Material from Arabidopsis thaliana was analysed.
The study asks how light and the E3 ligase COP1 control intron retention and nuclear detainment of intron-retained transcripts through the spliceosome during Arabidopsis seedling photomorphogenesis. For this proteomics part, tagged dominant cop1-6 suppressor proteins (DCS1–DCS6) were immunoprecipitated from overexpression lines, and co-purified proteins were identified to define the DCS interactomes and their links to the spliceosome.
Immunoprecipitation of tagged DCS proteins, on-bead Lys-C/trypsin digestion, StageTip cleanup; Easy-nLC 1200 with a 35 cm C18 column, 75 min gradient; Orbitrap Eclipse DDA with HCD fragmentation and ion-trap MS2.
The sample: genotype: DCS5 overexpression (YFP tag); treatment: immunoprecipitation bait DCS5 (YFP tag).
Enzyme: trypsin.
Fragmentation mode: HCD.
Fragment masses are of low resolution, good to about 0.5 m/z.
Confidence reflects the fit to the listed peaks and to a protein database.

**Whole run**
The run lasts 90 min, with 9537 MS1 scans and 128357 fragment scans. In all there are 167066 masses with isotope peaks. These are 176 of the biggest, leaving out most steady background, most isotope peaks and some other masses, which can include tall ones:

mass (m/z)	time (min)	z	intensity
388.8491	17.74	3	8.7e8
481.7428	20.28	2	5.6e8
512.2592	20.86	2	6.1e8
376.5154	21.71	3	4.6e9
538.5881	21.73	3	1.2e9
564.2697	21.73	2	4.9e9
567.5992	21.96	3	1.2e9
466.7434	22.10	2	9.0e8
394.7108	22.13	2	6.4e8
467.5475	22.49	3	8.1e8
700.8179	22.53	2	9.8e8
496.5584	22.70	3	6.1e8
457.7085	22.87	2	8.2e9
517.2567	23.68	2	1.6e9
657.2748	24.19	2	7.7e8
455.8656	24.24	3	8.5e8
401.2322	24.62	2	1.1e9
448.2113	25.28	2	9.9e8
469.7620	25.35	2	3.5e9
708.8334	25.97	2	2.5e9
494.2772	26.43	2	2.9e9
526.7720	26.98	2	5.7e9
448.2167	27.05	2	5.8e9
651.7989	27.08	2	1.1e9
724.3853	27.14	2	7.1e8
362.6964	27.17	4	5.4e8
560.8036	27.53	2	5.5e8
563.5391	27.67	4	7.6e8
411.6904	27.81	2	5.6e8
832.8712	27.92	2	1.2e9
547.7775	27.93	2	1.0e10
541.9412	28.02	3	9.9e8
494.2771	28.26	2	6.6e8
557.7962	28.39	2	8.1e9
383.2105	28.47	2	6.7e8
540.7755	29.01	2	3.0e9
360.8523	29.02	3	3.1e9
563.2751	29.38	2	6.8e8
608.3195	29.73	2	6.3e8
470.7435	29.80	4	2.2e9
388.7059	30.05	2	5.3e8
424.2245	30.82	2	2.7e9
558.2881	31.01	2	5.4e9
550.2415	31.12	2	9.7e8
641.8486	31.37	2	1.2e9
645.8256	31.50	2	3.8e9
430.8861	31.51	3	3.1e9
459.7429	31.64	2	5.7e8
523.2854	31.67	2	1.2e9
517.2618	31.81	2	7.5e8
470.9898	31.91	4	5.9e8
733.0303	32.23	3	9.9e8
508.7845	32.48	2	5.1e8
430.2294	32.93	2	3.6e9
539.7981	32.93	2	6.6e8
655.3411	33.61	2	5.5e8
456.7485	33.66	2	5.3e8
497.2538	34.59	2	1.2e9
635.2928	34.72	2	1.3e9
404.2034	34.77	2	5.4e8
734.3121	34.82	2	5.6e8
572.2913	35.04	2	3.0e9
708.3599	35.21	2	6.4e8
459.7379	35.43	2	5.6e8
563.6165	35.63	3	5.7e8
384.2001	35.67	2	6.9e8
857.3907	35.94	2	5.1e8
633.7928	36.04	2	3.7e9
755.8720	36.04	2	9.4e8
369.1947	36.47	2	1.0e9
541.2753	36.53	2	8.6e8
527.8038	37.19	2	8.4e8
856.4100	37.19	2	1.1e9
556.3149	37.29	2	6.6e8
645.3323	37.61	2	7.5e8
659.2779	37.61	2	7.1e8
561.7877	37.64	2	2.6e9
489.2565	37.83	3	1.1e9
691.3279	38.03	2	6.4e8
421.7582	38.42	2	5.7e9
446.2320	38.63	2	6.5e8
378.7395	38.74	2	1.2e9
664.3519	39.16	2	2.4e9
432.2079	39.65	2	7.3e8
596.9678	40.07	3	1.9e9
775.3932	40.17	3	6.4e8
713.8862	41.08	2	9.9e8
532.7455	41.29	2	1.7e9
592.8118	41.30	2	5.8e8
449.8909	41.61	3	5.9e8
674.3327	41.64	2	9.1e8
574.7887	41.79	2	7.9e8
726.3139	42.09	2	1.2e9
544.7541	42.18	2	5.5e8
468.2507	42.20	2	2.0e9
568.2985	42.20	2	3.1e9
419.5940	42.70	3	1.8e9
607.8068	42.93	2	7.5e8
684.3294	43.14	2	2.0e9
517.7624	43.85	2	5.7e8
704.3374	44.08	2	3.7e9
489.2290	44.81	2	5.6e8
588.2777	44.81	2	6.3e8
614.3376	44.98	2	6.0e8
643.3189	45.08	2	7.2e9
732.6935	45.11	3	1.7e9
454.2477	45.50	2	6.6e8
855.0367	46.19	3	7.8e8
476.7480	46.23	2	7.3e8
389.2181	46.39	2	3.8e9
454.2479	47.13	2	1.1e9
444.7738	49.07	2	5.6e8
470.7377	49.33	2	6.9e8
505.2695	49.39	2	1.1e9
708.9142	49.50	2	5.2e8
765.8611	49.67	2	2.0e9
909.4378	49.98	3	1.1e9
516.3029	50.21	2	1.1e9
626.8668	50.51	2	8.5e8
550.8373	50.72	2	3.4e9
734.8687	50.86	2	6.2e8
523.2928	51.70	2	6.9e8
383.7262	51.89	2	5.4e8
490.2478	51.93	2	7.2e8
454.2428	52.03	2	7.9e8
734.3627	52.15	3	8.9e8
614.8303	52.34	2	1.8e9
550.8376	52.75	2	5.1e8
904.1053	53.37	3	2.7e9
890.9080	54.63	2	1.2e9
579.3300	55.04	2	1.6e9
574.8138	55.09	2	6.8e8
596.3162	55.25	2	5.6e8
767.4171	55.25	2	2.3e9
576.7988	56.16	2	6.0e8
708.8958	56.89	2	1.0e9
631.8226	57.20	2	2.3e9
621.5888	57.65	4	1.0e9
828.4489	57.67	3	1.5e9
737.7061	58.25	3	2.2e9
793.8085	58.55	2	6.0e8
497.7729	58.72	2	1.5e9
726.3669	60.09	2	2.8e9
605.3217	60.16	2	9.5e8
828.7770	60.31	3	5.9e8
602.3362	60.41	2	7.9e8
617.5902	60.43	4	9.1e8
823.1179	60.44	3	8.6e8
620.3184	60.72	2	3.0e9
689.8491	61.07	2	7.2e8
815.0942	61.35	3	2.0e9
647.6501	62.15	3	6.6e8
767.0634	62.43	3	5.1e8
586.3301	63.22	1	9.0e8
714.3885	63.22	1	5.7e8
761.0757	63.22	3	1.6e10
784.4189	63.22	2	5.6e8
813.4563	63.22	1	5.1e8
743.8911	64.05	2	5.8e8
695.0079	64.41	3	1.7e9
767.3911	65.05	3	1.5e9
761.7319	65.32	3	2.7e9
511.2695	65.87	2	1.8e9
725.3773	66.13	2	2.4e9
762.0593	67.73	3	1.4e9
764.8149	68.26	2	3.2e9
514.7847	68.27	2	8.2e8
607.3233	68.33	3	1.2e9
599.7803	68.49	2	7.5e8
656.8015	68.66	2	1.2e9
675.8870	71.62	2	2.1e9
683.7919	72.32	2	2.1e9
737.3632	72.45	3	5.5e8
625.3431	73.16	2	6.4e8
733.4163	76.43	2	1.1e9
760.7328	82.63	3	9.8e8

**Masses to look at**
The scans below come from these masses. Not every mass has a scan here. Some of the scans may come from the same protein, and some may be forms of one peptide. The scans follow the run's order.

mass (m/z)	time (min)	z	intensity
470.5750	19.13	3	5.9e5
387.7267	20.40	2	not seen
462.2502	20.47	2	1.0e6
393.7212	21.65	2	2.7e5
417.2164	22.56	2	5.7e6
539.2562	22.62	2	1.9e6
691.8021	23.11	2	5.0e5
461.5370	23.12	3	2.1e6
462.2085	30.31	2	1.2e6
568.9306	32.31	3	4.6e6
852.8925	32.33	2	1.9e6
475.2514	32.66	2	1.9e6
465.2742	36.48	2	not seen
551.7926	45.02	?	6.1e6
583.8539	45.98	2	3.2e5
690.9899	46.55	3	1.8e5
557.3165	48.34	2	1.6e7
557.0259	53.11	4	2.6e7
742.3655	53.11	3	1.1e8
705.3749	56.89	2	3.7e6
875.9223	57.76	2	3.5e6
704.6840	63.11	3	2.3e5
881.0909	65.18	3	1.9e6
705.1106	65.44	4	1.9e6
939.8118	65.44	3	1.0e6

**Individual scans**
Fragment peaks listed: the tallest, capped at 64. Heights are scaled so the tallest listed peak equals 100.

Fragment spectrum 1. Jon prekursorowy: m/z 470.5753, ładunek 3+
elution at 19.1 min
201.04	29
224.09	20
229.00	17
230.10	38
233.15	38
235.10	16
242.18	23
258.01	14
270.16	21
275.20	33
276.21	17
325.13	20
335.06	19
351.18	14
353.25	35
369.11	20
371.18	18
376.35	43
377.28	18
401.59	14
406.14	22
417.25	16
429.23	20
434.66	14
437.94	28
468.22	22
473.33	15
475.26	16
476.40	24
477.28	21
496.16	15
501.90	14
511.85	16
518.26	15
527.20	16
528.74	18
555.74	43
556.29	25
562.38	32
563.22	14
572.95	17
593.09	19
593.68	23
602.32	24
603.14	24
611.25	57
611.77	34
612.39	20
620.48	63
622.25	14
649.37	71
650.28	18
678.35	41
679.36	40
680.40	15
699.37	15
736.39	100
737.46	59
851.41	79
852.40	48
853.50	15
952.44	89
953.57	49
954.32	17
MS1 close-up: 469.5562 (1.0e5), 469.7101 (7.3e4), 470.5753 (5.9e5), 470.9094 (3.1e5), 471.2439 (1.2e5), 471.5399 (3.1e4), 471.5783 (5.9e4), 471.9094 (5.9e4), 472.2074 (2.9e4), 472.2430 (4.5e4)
Peptide: AVEGTTDSSSVTKK
Estimated confidence: 99%
Peak labels:
* 275.20 = y2
* 376.35 = y3
* 475.26 = y4
* 527.20 = y10^2
* 555.74 = y11^2
* 562.38 = y5
* 563.22 = y5 13C
* 620.48 = y12^2
* 649.37 = y6
* 650.28 = y6 13C
* 736.39 = y7
* 737.46 = y7 13C
* 851.41 = y8
* 852.40 = y8 13C
* 952.44 = y9
* 953.57 = y9 13C

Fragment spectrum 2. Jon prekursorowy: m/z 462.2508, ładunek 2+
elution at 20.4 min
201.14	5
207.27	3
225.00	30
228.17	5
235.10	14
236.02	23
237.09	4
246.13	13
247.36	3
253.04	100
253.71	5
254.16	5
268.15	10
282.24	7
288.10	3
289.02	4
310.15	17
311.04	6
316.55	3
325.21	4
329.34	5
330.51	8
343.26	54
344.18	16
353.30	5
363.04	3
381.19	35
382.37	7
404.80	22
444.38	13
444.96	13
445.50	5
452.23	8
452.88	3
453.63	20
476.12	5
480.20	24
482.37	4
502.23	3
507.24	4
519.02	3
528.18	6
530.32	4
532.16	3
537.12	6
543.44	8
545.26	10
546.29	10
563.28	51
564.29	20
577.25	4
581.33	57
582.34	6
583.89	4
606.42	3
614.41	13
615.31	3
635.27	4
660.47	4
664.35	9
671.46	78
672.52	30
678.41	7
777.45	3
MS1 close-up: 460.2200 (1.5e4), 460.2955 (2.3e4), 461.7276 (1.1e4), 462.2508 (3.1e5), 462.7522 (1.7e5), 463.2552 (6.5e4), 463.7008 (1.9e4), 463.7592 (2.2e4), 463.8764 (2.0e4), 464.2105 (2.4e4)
Peptide: DHGAVTPVK
Estimated confidence: 99%
Peak labels:
* 225.00 = a2
* 228.17 = y2-18
* 235.10 = b2-18
* 246.13 = y2
* 253.04 = b2
* 282.24 = a3
* 310.15 = b3
* 325.21 = y3-18
* 343.26 = y3
* 381.19 = b4
* 382.37 = b4 13C
* 404.80 = y8^2
* 444.38 = y4
* 452.23 = a5
* 480.20 = b5
* 543.44 = y5
* 563.28 = b6-18
* 564.29 = b6-18 13C
* 581.33 = b6
* 582.34 = b6 13C
* 614.41 = y6
* 615.31 = y6 13C
* 671.46 = y7
* 672.52 = y7 13C
* 678.41 = b7
* 777.45 = b8

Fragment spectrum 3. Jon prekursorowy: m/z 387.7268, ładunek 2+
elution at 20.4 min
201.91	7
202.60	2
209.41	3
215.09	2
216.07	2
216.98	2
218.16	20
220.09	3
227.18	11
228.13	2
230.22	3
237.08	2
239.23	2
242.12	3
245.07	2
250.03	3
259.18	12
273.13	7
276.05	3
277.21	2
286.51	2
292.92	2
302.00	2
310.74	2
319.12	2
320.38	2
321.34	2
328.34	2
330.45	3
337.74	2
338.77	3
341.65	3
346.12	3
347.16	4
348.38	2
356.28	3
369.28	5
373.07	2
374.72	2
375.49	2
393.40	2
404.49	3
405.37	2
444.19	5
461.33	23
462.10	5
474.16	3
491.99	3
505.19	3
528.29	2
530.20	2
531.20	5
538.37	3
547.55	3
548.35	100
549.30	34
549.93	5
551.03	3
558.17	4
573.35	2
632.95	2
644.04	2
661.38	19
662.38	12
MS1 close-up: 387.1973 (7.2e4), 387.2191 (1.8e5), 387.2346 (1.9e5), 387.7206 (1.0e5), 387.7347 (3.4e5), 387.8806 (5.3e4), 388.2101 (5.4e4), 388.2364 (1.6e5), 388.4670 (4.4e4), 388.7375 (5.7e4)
Peptide: IISGGATR
Estimated confidence: 99%
Peak labels:
* 227.18 = b2
* 259.18 = y2-17
* 276.05 = y2
* 347.16 = y3
* 461.33 = y5
* 548.35 = y6
* 549.30 = y6 13C
* 661.38 = y7

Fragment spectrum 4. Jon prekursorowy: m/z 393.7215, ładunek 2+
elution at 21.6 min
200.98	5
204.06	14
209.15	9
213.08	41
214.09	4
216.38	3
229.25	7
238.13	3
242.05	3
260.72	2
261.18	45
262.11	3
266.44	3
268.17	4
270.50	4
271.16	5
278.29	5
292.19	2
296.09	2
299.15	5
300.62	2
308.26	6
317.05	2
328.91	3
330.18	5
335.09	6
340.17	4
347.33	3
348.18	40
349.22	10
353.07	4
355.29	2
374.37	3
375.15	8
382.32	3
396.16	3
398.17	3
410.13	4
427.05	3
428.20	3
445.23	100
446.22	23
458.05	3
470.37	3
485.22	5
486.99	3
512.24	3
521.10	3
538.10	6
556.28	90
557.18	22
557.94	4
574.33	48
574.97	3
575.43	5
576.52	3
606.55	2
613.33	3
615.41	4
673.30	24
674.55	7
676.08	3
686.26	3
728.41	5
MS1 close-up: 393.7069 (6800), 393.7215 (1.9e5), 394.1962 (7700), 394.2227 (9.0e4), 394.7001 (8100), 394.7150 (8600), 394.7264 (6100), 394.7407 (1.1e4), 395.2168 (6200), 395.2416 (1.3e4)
Peptide: LVEPSGGK
Estimated confidence: 99%
Peak labels:
* 204.06 = y2
* 213.08 = b2
* 261.18 = y3
* 330.18 = y4-18
* 348.18 = y4
* 445.23 = y5
* 446.22 = y5 13C
* 574.33 = y6
* 673.30 = y7

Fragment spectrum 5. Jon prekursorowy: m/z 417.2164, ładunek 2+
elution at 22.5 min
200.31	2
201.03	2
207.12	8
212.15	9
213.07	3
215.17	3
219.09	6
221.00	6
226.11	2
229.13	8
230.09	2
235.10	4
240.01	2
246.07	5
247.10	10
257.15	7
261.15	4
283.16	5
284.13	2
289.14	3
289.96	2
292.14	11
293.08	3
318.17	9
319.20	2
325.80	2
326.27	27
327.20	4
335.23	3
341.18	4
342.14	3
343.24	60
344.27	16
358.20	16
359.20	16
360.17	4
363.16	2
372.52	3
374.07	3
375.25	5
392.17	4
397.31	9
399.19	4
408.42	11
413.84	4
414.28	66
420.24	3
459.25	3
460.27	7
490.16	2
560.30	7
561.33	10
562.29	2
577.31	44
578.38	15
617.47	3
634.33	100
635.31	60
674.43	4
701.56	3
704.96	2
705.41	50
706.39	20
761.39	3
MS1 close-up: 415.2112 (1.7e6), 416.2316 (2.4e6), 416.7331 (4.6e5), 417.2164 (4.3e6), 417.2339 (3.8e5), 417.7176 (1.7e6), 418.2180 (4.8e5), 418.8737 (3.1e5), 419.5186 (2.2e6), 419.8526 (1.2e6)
Peptide: GAAGYAPAR
Estimated confidence: 99%
Peak labels:
* 257.15 = b4
* 318.17 = y6^2
* 326.27 = y3-17
* 343.24 = y3
* 397.31 = y4-17
* 408.42 = prec-18^2
* 414.28 = y4
* 420.24 = b5
* 577.31 = y5
* 578.38 = y5 13C
* 634.33 = y6
* 705.41 = y7
* 706.39 = y7 13C

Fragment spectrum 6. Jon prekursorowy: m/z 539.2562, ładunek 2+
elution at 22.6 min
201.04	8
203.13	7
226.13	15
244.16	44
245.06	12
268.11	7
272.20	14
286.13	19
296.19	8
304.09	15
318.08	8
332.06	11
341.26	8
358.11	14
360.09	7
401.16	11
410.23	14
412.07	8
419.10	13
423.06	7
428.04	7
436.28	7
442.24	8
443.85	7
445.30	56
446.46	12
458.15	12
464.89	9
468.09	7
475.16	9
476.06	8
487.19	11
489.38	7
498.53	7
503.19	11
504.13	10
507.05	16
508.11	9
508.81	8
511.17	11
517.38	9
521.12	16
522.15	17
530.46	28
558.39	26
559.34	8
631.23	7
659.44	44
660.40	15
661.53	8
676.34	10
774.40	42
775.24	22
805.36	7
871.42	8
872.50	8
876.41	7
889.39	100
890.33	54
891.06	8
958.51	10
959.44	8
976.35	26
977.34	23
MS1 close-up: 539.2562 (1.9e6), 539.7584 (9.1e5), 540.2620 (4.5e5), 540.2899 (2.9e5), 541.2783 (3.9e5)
Peptide: TSDDTLSNPK
Estimated confidence: 99%
Peak labels:
* 226.13 = y2-18
* 244.16 = y2
* 286.13 = b3-18
* 304.09 = b3
* 358.11 = y3
* 401.16 = b4-18
* 419.10 = b4
* 436.28 = y8-18^2
* 445.30 = y4
* 446.46 = y4 13C
* 530.46 = prec-18^2
* 558.39 = y5
* 559.34 = y5 13C
* 659.44 = y6
* 660.40 = y6 13C
* 774.40 = y7
* 775.24 = y7 13C
* 871.42 = y8-18
* 889.39 = y8
* 890.33 = y8 13C
* 976.35 = y9

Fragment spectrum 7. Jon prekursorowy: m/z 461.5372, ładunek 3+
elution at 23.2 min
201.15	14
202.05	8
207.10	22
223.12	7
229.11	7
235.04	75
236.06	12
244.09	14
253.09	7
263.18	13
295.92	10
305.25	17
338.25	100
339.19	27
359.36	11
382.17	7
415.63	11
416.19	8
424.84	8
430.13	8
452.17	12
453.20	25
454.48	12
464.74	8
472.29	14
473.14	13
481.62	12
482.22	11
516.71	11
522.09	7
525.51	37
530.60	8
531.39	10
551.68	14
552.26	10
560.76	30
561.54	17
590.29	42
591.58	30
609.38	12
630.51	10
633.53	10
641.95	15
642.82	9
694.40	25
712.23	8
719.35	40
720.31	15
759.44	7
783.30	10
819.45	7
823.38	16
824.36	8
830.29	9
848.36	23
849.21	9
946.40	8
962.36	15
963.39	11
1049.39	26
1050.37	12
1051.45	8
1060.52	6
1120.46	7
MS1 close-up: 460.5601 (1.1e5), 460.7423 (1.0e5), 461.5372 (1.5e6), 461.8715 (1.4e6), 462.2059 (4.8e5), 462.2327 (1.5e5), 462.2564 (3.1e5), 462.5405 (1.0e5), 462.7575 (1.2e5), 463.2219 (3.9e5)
Peptide: VYASNEEHDYR
Estimated confidence: 99%
Peak labels:
* 235.04 = a2
* 263.18 = b2
* 338.25 = y2
* 424.84 = y6^2
* 453.20 = y3
* 481.62 = y7^2
* 525.51 = y8^2
* 560.76 = y9^2
* 590.29 = y4
* 719.35 = y5
* 720.31 = y5 13C
* 848.36 = y6
* 849.21 = y6 13C
* 962.36 = y7
* 963.39 = y7 13C
* 1049.39 = y8
* 1050.37 = y8 13C
* 1120.46 = y9

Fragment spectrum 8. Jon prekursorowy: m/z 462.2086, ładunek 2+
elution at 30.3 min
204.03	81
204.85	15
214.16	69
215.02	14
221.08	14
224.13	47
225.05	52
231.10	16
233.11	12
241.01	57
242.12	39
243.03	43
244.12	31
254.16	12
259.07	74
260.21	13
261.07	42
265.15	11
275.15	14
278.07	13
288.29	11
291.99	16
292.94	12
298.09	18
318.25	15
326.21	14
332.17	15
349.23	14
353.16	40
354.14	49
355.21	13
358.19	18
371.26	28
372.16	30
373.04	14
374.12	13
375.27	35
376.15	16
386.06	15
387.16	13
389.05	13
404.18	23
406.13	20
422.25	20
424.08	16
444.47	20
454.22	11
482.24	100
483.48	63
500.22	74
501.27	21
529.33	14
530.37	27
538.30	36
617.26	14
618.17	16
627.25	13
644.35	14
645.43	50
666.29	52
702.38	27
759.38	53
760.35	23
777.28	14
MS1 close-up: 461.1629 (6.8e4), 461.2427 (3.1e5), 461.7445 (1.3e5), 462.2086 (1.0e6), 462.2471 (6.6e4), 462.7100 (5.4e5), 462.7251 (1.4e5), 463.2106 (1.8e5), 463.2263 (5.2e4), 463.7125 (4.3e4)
Peptide: QIEEYGGQ
Estimated confidence: 99%
Peak labels:
* 204.03 = y2
* 214.16 = a2
* 224.13 = b2-18
* 243.03 = y3-18
* 261.07 = y3
* 353.16 = b3-18
* 354.14 = b3-17
* 355.21 = b3-17 13C
* 371.26 = b3
* 424.08 = y4
* 482.24 = b4-18
* 500.22 = b4
* 501.27 = b4 13C
* 702.38 = b6-18
* 777.28 = b7

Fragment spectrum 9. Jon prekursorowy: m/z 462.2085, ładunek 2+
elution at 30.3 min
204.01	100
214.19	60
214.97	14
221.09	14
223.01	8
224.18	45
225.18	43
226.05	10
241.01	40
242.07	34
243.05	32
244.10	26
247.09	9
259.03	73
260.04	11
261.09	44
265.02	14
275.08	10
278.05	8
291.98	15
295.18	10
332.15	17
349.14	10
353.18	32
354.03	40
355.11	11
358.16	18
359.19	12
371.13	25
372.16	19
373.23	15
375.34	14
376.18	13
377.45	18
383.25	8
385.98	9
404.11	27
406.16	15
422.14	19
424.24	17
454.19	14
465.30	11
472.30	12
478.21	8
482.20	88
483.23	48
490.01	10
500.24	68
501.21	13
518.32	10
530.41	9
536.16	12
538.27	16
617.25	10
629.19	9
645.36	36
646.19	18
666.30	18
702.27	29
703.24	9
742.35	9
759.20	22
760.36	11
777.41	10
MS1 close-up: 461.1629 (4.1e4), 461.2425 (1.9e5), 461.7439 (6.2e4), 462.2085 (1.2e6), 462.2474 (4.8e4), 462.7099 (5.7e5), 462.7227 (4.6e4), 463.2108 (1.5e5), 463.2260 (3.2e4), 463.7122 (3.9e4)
Same precursor as scan 8 and at about the same time. Shared peaks include scan 8's b3, b4, y2, y3 and y4.
Peptide: QIEEYGGQ
Estimated confidence: 99%
Peak labels:
* 204.01 = y2
* 214.19 = a2
* 224.18 = b2-18
* 261.09 = y3
* 353.18 = b3-18
* 354.03 = b3-17
* 355.11 = b3-17 13C
* 371.13 = b3
* 424.24 = y4
* 482.20 = b4-18
* 500.24 = b4
* 501.21 = b4 13C
* 536.16 = y5-17
* 702.27 = b6-18

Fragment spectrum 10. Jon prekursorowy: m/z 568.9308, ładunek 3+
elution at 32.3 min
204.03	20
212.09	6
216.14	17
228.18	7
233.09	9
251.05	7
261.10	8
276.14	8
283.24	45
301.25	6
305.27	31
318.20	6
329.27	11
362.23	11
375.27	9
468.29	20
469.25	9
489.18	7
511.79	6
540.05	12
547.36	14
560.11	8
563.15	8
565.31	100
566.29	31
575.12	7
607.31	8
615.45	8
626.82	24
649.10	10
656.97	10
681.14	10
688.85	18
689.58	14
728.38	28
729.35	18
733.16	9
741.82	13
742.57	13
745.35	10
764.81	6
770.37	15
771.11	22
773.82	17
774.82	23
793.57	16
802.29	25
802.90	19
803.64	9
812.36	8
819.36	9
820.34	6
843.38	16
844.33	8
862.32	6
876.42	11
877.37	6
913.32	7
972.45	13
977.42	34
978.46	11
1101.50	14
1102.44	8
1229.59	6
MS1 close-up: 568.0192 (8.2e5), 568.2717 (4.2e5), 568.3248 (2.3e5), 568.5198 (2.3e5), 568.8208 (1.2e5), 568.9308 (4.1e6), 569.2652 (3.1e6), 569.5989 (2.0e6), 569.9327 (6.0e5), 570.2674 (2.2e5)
Peptide: TGGLM[Oxidation]KEEDYPYTGK
Estimated confidence: 99%
Peak labels:
* 204.03 = y2
* 216.14 = b3
* 283.24 = y5^2
* 301.25 = a4
* 305.27 = y3
* 329.27 = b4
* 468.29 = y4
* 469.25 = y4 13C
* 489.18 = b9^2
* 547.36 = y5-18
* 563.15 = prec-18^3
* 565.31 = y5
* 566.29 = y5 13C
* 615.45 = y10^2
* 688.85 = y11^2
* 728.38 = y6
* 742.57 = b13-18^2
* 745.35 = y12^2
* 764.81 = y13-18^2
* 773.82 = y13^2
* 793.57 = y14-18^2
* 802.29 = y14^2
* 843.38 = y7
* 844.33 = y7 13C
* 862.32 = b8
* 972.45 = y8
* 977.42 = b9
* 978.46 = b9 13C
* 1101.50 = y9
* 1102.44 = y9 13C
* 1229.59 = y10

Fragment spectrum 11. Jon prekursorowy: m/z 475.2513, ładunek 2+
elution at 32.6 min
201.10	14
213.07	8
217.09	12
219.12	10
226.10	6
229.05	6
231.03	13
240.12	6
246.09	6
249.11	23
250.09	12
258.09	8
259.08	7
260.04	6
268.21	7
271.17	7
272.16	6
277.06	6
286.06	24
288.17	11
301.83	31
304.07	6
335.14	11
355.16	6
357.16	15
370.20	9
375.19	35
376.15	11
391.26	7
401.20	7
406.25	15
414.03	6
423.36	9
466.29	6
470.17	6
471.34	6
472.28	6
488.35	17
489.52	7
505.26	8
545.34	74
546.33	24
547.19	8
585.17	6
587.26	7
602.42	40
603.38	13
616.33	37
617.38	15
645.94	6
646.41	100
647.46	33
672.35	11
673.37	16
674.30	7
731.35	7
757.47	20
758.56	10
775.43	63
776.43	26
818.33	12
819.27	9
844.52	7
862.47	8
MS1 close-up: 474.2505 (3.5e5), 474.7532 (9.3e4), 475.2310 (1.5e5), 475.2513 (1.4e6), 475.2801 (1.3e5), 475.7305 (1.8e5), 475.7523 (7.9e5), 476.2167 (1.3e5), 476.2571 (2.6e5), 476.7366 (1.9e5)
Peptide: SSETGLSIR
Estimated confidence: 99%
Peak labels:
* 271.17 = y2-17
* 286.06 = b3-18
* 288.17 = y2
* 304.07 = b3
* 375.19 = y3
* 376.15 = y3 13C
* 466.29 = prec-18^2
* 471.34 = y4-17
* 488.35 = y4
* 489.52 = y4 13C
* 545.34 = y5
* 546.33 = y5 13C
* 646.41 = y6
* 647.46 = y6 13C
* 757.47 = y7-18 or b8-18
* 775.43 = y7
* 776.43 = y7 13C
* 844.52 = y8-18
* 862.47 = y8

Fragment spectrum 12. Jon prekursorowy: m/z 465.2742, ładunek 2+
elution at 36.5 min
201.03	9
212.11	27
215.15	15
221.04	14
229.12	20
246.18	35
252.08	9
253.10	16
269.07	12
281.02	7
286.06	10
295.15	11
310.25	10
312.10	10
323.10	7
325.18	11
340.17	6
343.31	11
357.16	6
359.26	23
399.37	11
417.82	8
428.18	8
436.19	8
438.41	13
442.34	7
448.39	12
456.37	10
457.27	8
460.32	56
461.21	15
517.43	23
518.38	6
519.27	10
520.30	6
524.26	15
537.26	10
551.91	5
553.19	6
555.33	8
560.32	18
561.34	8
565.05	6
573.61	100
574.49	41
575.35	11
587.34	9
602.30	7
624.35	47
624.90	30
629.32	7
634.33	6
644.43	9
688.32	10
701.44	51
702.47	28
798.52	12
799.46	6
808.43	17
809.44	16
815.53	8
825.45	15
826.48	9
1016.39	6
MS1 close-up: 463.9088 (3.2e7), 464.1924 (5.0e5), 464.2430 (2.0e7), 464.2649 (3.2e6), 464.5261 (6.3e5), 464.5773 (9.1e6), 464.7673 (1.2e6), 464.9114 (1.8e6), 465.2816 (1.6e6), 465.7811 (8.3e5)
Peptide: NNGAITLVK
Estimated confidence: 99%
Peak labels:
* 201.03 = a2
* 212.11 = b2-17
* 229.12 = b2
* 246.18 = y2
* 269.07 = b3-17
* 286.06 = b3
* 340.17 = b4-17
* 357.16 = b4
* 359.26 = y3
* 456.37 = prec-18^2
* 460.32 = y4
* 461.21 = y4 13C
* 553.19 = b6-18
* 555.33 = y5-18
* 573.61 = y5
* 574.49 = y5 13C
* 644.43 = y6
* 701.44 = y7
* 702.47 = y7 13C
* 798.52 = y8-17
* 799.46 = y8-17 13C
* 815.53 = y8

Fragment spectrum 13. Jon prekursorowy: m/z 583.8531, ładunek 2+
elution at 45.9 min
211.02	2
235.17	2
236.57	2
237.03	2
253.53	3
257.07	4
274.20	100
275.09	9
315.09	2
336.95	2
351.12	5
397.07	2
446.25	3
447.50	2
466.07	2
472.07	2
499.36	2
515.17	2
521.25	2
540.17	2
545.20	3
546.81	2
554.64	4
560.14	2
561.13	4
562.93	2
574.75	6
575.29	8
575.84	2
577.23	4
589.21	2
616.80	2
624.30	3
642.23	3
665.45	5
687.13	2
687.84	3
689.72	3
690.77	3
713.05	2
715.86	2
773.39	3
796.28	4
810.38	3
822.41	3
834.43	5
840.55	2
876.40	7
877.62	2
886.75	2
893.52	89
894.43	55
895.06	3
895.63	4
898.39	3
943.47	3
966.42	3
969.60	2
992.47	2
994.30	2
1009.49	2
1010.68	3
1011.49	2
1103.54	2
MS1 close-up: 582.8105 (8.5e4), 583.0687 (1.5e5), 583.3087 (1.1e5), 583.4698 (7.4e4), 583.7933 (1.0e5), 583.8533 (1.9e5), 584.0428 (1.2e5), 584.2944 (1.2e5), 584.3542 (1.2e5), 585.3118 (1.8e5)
Peptide: RPNIAIIDVR
Estimated confidence: 80%
Peak labels:
* 274.20 = y2
* 351.12 = b3-17
* 665.45 = b6
* 876.40 = b8-17
* 893.52 = b8
* 894.43 = b8 13C
* 1010.68 = y9
* 1011.49 = y9 13C

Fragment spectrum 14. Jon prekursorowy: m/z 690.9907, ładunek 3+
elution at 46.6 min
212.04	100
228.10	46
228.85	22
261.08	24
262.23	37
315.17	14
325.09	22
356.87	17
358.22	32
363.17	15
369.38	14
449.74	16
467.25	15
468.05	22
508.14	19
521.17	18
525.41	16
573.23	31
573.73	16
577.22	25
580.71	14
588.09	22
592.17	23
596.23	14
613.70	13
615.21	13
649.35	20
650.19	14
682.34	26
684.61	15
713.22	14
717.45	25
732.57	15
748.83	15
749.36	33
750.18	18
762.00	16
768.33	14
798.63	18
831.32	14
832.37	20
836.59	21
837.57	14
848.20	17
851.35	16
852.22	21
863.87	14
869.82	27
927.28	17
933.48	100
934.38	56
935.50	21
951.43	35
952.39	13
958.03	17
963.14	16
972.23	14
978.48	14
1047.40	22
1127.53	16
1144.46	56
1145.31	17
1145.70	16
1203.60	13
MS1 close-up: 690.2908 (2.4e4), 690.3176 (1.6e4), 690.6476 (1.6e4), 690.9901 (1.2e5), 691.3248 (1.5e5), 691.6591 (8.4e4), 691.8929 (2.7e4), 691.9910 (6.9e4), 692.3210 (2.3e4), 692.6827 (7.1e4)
Peptide: NLEEGSSPIPNPSTAAEDSR
Estimated confidence: 99%
Peak labels:
* 228.10 = b2
* 262.23 = y2
* 467.25 = y9^2
* 573.23 = y11^2
* 577.22 = y5
* 717.45 = b7
* 749.36 = y7
* 750.18 = y7 13C
* 836.59 = y8
* 837.57 = y8 13C
* 848.20 = b17^2
* 927.28 = b9
* 933.48 = y9
* 934.38 = y9 13C
* 1047.40 = y10
* 1144.46 = y11
* 1145.31 = y11 13C

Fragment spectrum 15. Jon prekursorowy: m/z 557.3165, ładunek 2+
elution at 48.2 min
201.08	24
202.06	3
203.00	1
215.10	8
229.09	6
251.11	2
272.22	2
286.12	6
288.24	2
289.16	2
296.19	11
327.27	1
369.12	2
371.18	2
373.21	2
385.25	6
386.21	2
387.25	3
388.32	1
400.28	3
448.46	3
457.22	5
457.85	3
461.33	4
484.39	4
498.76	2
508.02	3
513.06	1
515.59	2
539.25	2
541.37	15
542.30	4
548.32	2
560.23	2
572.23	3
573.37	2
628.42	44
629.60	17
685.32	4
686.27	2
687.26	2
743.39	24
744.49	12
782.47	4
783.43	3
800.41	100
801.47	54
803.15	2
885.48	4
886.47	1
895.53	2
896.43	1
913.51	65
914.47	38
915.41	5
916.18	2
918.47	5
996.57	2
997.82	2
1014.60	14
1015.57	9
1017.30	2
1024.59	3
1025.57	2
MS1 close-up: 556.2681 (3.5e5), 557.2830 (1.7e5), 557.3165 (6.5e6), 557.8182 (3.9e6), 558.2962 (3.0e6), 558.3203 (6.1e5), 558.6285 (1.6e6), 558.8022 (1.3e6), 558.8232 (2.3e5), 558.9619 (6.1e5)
Peptide: SLLARSPELQ
Estimated confidence: 99%
Peak labels:
* 201.08 = b2
* 286.12 = a3
* 296.19 = b3-18
* 385.25 = b4
* 386.21 = b4 13C
* 457.22 = y8^2
* 541.37 = b5
* 542.30 = b5 13C
* 628.42 = b6
* 629.60 = b6 13C
* 782.47 = y7-18
* 800.41 = y7
* 801.47 = y7 13C
* 913.51 = y8
* 914.47 = y8 13C

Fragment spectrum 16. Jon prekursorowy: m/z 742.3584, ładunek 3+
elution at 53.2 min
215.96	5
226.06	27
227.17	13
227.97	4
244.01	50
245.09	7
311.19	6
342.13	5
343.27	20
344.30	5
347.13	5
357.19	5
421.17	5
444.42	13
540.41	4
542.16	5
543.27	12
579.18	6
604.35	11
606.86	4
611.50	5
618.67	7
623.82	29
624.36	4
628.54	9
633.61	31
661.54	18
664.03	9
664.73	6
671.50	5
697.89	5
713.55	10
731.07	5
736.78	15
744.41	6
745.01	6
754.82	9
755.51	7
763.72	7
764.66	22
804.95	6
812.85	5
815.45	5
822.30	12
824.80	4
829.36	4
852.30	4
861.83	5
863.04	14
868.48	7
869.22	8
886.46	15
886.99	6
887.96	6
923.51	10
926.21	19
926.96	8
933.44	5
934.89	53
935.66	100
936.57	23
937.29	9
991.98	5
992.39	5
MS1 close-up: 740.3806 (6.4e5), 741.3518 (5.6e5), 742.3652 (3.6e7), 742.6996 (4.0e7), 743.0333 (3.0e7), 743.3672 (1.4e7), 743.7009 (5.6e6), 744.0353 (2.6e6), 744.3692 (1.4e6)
Compared with scan 2, this peptide measures about 1301.57 Da heavier. Shared peaks include that scan's y3, y4, y5 and y7.
Peptide: ENLPEDFDWRDHGAVTPVK
Estimated confidence: 99%
Peak labels:
* 226.06 = b2-18
* 244.01 = b2
* 343.27 = y3
* 357.19 = b3
* 444.42 = y4
* 540.41 = y10^2
* 543.27 = y5
* 623.82 = y16^3
* 628.54 = b16^3
* 633.61 = y11^2
* 661.54 = y17^3
* 671.50 = y7
* 764.66 = y13^2
* 822.30 = y14^2
* 886.46 = y15^2
* 923.51 = y9
* 934.89 = y16^2

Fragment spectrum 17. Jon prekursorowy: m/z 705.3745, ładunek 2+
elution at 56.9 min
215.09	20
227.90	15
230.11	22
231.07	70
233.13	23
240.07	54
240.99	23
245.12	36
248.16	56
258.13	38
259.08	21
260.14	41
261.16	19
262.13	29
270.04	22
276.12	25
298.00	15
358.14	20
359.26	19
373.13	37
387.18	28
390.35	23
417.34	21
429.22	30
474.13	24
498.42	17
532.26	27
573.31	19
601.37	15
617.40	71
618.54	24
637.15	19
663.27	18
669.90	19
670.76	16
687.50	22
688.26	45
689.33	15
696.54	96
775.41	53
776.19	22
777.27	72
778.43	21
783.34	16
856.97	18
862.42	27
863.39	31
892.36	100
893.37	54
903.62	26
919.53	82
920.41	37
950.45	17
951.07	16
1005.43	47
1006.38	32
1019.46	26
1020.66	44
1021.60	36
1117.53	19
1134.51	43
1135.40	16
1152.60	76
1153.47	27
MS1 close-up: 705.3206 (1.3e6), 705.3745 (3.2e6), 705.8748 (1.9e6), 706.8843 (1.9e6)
Peptide: QFNTGSSAPFIIK
Estimated confidence: 99%
Peak labels:
* 248.16 = a2
* 258.13 = b2-18
* 260.14 = y2
* 276.12 = b2
* 373.13 = y3 or b3-17
* 390.35 = b3
* 474.13 = b4-17
* 617.40 = y5
* 618.54 = y5 13C
* 688.26 = y6
* 689.33 = y6 13C
* 696.54 = prec-18^2
* 775.41 = y7
* 862.42 = y8
* 919.53 = y9
* 920.41 = y9 13C
* 1019.46 = b10-18
* 1020.66 = y10
* 1021.60 = y10 13C
* 1117.53 = y11-17
* 1134.51 = y11
* 1135.40 = y11 13C

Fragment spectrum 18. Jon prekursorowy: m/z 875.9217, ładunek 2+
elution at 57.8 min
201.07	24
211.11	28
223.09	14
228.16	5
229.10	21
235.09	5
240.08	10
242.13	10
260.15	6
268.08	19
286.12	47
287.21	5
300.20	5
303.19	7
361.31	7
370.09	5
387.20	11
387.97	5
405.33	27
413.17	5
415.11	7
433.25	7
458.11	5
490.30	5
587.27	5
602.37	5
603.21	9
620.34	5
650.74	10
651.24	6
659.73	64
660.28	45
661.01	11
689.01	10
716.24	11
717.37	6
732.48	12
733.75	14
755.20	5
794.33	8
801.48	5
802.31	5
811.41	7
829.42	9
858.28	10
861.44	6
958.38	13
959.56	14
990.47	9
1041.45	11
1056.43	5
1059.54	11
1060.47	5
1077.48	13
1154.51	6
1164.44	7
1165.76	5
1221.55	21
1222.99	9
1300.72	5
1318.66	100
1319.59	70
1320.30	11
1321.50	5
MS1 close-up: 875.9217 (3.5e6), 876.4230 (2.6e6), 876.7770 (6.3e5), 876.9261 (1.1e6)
Peptide: EVGFPGSSEEELETIK
Estimated confidence: 99%
Peak labels:
* 201.07 = a2
* 211.11 = b2-18
* 229.10 = b2
* 242.13 = y2-18
* 260.15 = y2
* 268.08 = b3-18
* 286.12 = b3
* 361.31 = y3
* 415.11 = b4-18
* 433.25 = b4
* 490.30 = y4
* 587.27 = b6
* 602.37 = y11-18^2
* 603.21 = y5
* 659.73 = y12^2
* 732.48 = y6
* 811.41 = y15^2
* 861.44 = y7
* 990.47 = y8
* 1059.54 = y9-18
* 1077.48 = y9
* 1164.44 = y10
* 1221.55 = y11
* 1300.72 = y12-18
* 1318.66 = y12
* 1319.59 = y12 13C

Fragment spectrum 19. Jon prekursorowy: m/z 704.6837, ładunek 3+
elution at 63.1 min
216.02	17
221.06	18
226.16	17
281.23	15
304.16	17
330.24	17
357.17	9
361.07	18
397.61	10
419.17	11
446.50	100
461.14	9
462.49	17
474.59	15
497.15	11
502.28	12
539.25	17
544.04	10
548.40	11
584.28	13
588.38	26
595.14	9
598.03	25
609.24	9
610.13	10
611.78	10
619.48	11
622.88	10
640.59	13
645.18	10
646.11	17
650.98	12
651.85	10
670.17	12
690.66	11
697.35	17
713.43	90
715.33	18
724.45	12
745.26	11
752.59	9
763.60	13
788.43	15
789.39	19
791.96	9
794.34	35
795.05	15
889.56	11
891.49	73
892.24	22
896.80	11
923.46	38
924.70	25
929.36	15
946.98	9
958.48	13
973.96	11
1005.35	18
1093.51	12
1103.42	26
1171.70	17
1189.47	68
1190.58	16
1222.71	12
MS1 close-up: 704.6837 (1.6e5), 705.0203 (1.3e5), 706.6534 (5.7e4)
Peptide: NKEEVLPLPSNPPFMDER
Estimated confidence: 99%
Peak labels:
* 226.16 = b2-17
* 304.16 = y2
* 357.17 = b6^2
* 419.17 = y3
* 446.50 = y7^2
* 462.49 = b8^2
* 595.14 = y10^2
* 611.78 = b11^2
* 650.98 = b12-18^2
* 697.35 = y5
* 713.43 = b6
* 794.34 = y6
* 891.49 = y7
* 923.46 = b8
* 1005.35 = y8
* 1189.47 = y10
* 1190.58 = y10 13C

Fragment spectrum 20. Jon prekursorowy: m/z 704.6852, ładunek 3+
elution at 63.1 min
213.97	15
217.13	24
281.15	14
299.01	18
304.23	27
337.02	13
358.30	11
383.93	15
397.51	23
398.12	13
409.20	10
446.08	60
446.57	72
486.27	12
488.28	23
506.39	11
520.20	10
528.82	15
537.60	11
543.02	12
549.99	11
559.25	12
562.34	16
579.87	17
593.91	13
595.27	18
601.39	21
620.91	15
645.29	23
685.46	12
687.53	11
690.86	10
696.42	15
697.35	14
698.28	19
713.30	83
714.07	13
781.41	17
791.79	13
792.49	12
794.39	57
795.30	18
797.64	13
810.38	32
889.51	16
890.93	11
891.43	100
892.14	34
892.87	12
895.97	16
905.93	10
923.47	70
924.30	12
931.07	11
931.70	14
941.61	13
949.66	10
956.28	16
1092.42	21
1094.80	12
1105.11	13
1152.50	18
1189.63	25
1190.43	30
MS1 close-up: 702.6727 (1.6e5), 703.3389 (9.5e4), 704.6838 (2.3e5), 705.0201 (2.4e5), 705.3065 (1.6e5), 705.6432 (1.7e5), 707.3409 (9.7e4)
Same precursor as scan 19 and at about the same time. Recurring here: that scan's b6, b8, y2, y6, y7, y7^2, y10 and y10^2.
Peptide: NKEEVLPLPSNPPFMDER
Estimated confidence: 99%
Peak labels:
* 304.23 = y2
* 446.57 = y7^2
* 595.27 = y10^2
* 696.42 = b6-17
* 713.30 = b6
* 792.49 = b7-18
* 794.39 = y6
* 795.30 = y6 13C
* 810.38 = b7
* 891.43 = y7
* 923.47 = b8
* 924.30 = b8 13C
* 1092.42 = y9
* 1189.63 = y10

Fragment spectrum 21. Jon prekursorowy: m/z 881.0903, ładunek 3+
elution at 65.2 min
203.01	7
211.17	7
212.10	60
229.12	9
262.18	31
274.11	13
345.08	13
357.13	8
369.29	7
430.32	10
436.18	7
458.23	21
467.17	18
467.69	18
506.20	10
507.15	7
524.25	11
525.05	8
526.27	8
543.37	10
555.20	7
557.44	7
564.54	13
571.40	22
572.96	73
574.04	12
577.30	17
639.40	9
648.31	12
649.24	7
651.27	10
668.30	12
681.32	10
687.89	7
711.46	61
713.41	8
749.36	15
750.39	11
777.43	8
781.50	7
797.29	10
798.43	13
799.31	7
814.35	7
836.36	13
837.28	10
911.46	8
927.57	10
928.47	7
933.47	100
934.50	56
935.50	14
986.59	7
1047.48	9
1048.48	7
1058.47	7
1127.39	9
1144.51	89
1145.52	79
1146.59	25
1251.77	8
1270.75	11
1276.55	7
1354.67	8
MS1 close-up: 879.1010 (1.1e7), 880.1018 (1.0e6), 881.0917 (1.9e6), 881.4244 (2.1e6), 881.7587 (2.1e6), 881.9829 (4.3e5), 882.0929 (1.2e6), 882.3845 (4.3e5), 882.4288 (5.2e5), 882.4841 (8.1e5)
Relative to scan 14, this peptide measures about 570.30 Da heavier. The peaks in common include that scan's y5, y7, y8, y9, y9^2, y10, y11 and y11^2. Shifted by that mass: scan 14's b2 to 798.43 (b8 here).
Peptide: SDAALLNLEEGSSPIPNPSTAAEDSR
Estimated confidence: 99%
Peak labels:
* 203.01 = b2
* 262.18 = y2
* 274.11 = b3
* 345.08 = b4
* 458.23 = b5
* 467.17 = y9^2
* 506.20 = y4
* 524.25 = y10^2
* 543.37 = a6
* 571.40 = b6
* 572.96 = y11^2
* 577.30 = y5
* 648.31 = y6
* 649.24 = y6 13C
* 668.30 = b7-17
* 749.36 = y7
* 781.50 = b8-17
* 798.43 = b8
* 799.31 = b8 13C
* 836.36 = y8
* 927.57 = b9
* 928.47 = b9 13C
* 933.47 = y9
* 934.50 = y9 13C
* 1047.48 = y10
* 1048.48 = y10 13C
* 1144.51 = y11
* 1145.52 = y11 13C
* 1354.67 = y13

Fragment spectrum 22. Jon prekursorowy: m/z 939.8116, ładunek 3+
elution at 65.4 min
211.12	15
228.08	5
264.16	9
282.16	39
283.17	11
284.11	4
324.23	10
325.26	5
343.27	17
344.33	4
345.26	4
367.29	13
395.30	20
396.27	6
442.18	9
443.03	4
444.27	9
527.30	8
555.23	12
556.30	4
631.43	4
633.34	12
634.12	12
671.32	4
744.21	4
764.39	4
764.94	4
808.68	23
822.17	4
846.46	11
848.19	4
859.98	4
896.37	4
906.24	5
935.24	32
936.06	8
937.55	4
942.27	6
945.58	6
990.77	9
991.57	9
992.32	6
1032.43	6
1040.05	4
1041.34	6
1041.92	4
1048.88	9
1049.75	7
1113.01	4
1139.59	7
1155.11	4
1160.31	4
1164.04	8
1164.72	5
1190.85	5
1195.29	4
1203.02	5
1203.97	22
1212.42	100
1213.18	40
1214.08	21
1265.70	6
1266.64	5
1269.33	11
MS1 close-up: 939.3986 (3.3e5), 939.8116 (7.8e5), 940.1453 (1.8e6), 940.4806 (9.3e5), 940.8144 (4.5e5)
Compared with scan 16, the neutral mass is about 592.36 Da heavier. Shared peaks include scan 16's y3, y4, y7, y11^2, y13^2, y14^2 and y16^2.
Peptide: APILPTENLPEDFDWRDHGAVTPVK
Estimated confidence: 99%
Peak labels:
* 264.16 = b3-18
* 282.16 = b3
* 343.27 = y3
* 367.29 = a4
* 395.30 = b4
* 396.27 = b4 13C
* 444.27 = y4
* 633.34 = y11^2
* 671.32 = y7
* 764.39 = y13^2
* 808.68 = y21^3 or y8
* 822.17 = y14^2
* 846.46 = y22^3
* 935.24 = y16^2
* 1048.88 = y18^2
* 1113.01 = y19^2
* 1164.04 = y20^2
* 1212.42 = y21^2
* 1265.70 = y11
* 1266.64 = y11 13C

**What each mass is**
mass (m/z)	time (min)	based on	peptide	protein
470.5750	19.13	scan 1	AVEGTTDSSSVTKK	KIN14A
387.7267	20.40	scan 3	IISGGATR	hypothetical protein (A0A7G2F972)
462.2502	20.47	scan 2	DHGAVTPVK	RD19A
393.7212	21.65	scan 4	LVEPSGGK	ABCC14 (or a close relative)
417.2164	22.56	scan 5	GAAGYAPAR	RD19A
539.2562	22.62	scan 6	TSDDTLSNPK	KIN14A (or a close relative)
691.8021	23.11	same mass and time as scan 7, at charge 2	VYASNEEHDYR	RD19A
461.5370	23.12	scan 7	VYASNEEHDYR	RD19A
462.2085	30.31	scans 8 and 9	QIEEYGGQ	At1g24360
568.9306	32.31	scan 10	TGGLM[Oxidation]KEEDYPYTGK	RD19A
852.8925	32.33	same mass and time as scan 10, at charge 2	TGGLM[Oxidation]KEEDYPYTGK	RD19A
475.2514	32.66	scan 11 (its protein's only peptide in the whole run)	SSETGLSIR	A_TM021B04.11 protein (O04645) (rests on one peptide)
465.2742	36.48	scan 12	NNGAITLVK	KIN14A
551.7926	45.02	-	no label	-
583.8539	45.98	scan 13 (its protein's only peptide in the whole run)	RPNIAIIDVR (uncertain)	CDC25, if the peptide is right (rests on one peptide)
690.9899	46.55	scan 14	NLEEGSSPIPNPSTAAEDSR	KIN14A
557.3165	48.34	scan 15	SLLARSPELQ	KIN14A (or a close relative)
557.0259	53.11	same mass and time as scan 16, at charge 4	ENLPEDFDWRDHGAVTPVK	RD19A
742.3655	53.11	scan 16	ENLPEDFDWRDHGAVTPVK	RD19A
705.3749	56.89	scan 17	QFNTGSSAPFIIK	KIN14A
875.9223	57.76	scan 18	EVGFPGSSEEELETIK	MAM1
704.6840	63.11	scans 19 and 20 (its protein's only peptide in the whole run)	NKEEVLPLPSNPPFMDER	CRK2 (rests on one peptide)
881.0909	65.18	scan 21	SDAALLNLEEGSSPIPNPSTAAEDSR	KIN14A
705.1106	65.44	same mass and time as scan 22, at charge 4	APILPTENLPEDFDWRDHGAVTPVK	RD19A
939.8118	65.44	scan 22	APILPTENLPEDFDWRDHGAVTPVK	RD19A

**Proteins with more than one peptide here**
- Scans 1, 6, 12, 14, 15, 17 and 21: 7 peptides of Kinesin-like protein KIN-14A (KIN14A, Q9LX99). These scans cover residues 173-182, 616-629, 702-710, 805-814, 1038-1063 and 1169-1181 of its 1273 residues. 2 of the peptides could also come from a close relative.
- Scans 2, 5, 7, 10, 16 and 22: 6 peptides of Cysteine protease RD19A (RD19A, P43296). These scans cover residues 61-71, 127-151, 221-235 and 310-318 of its 368 residues.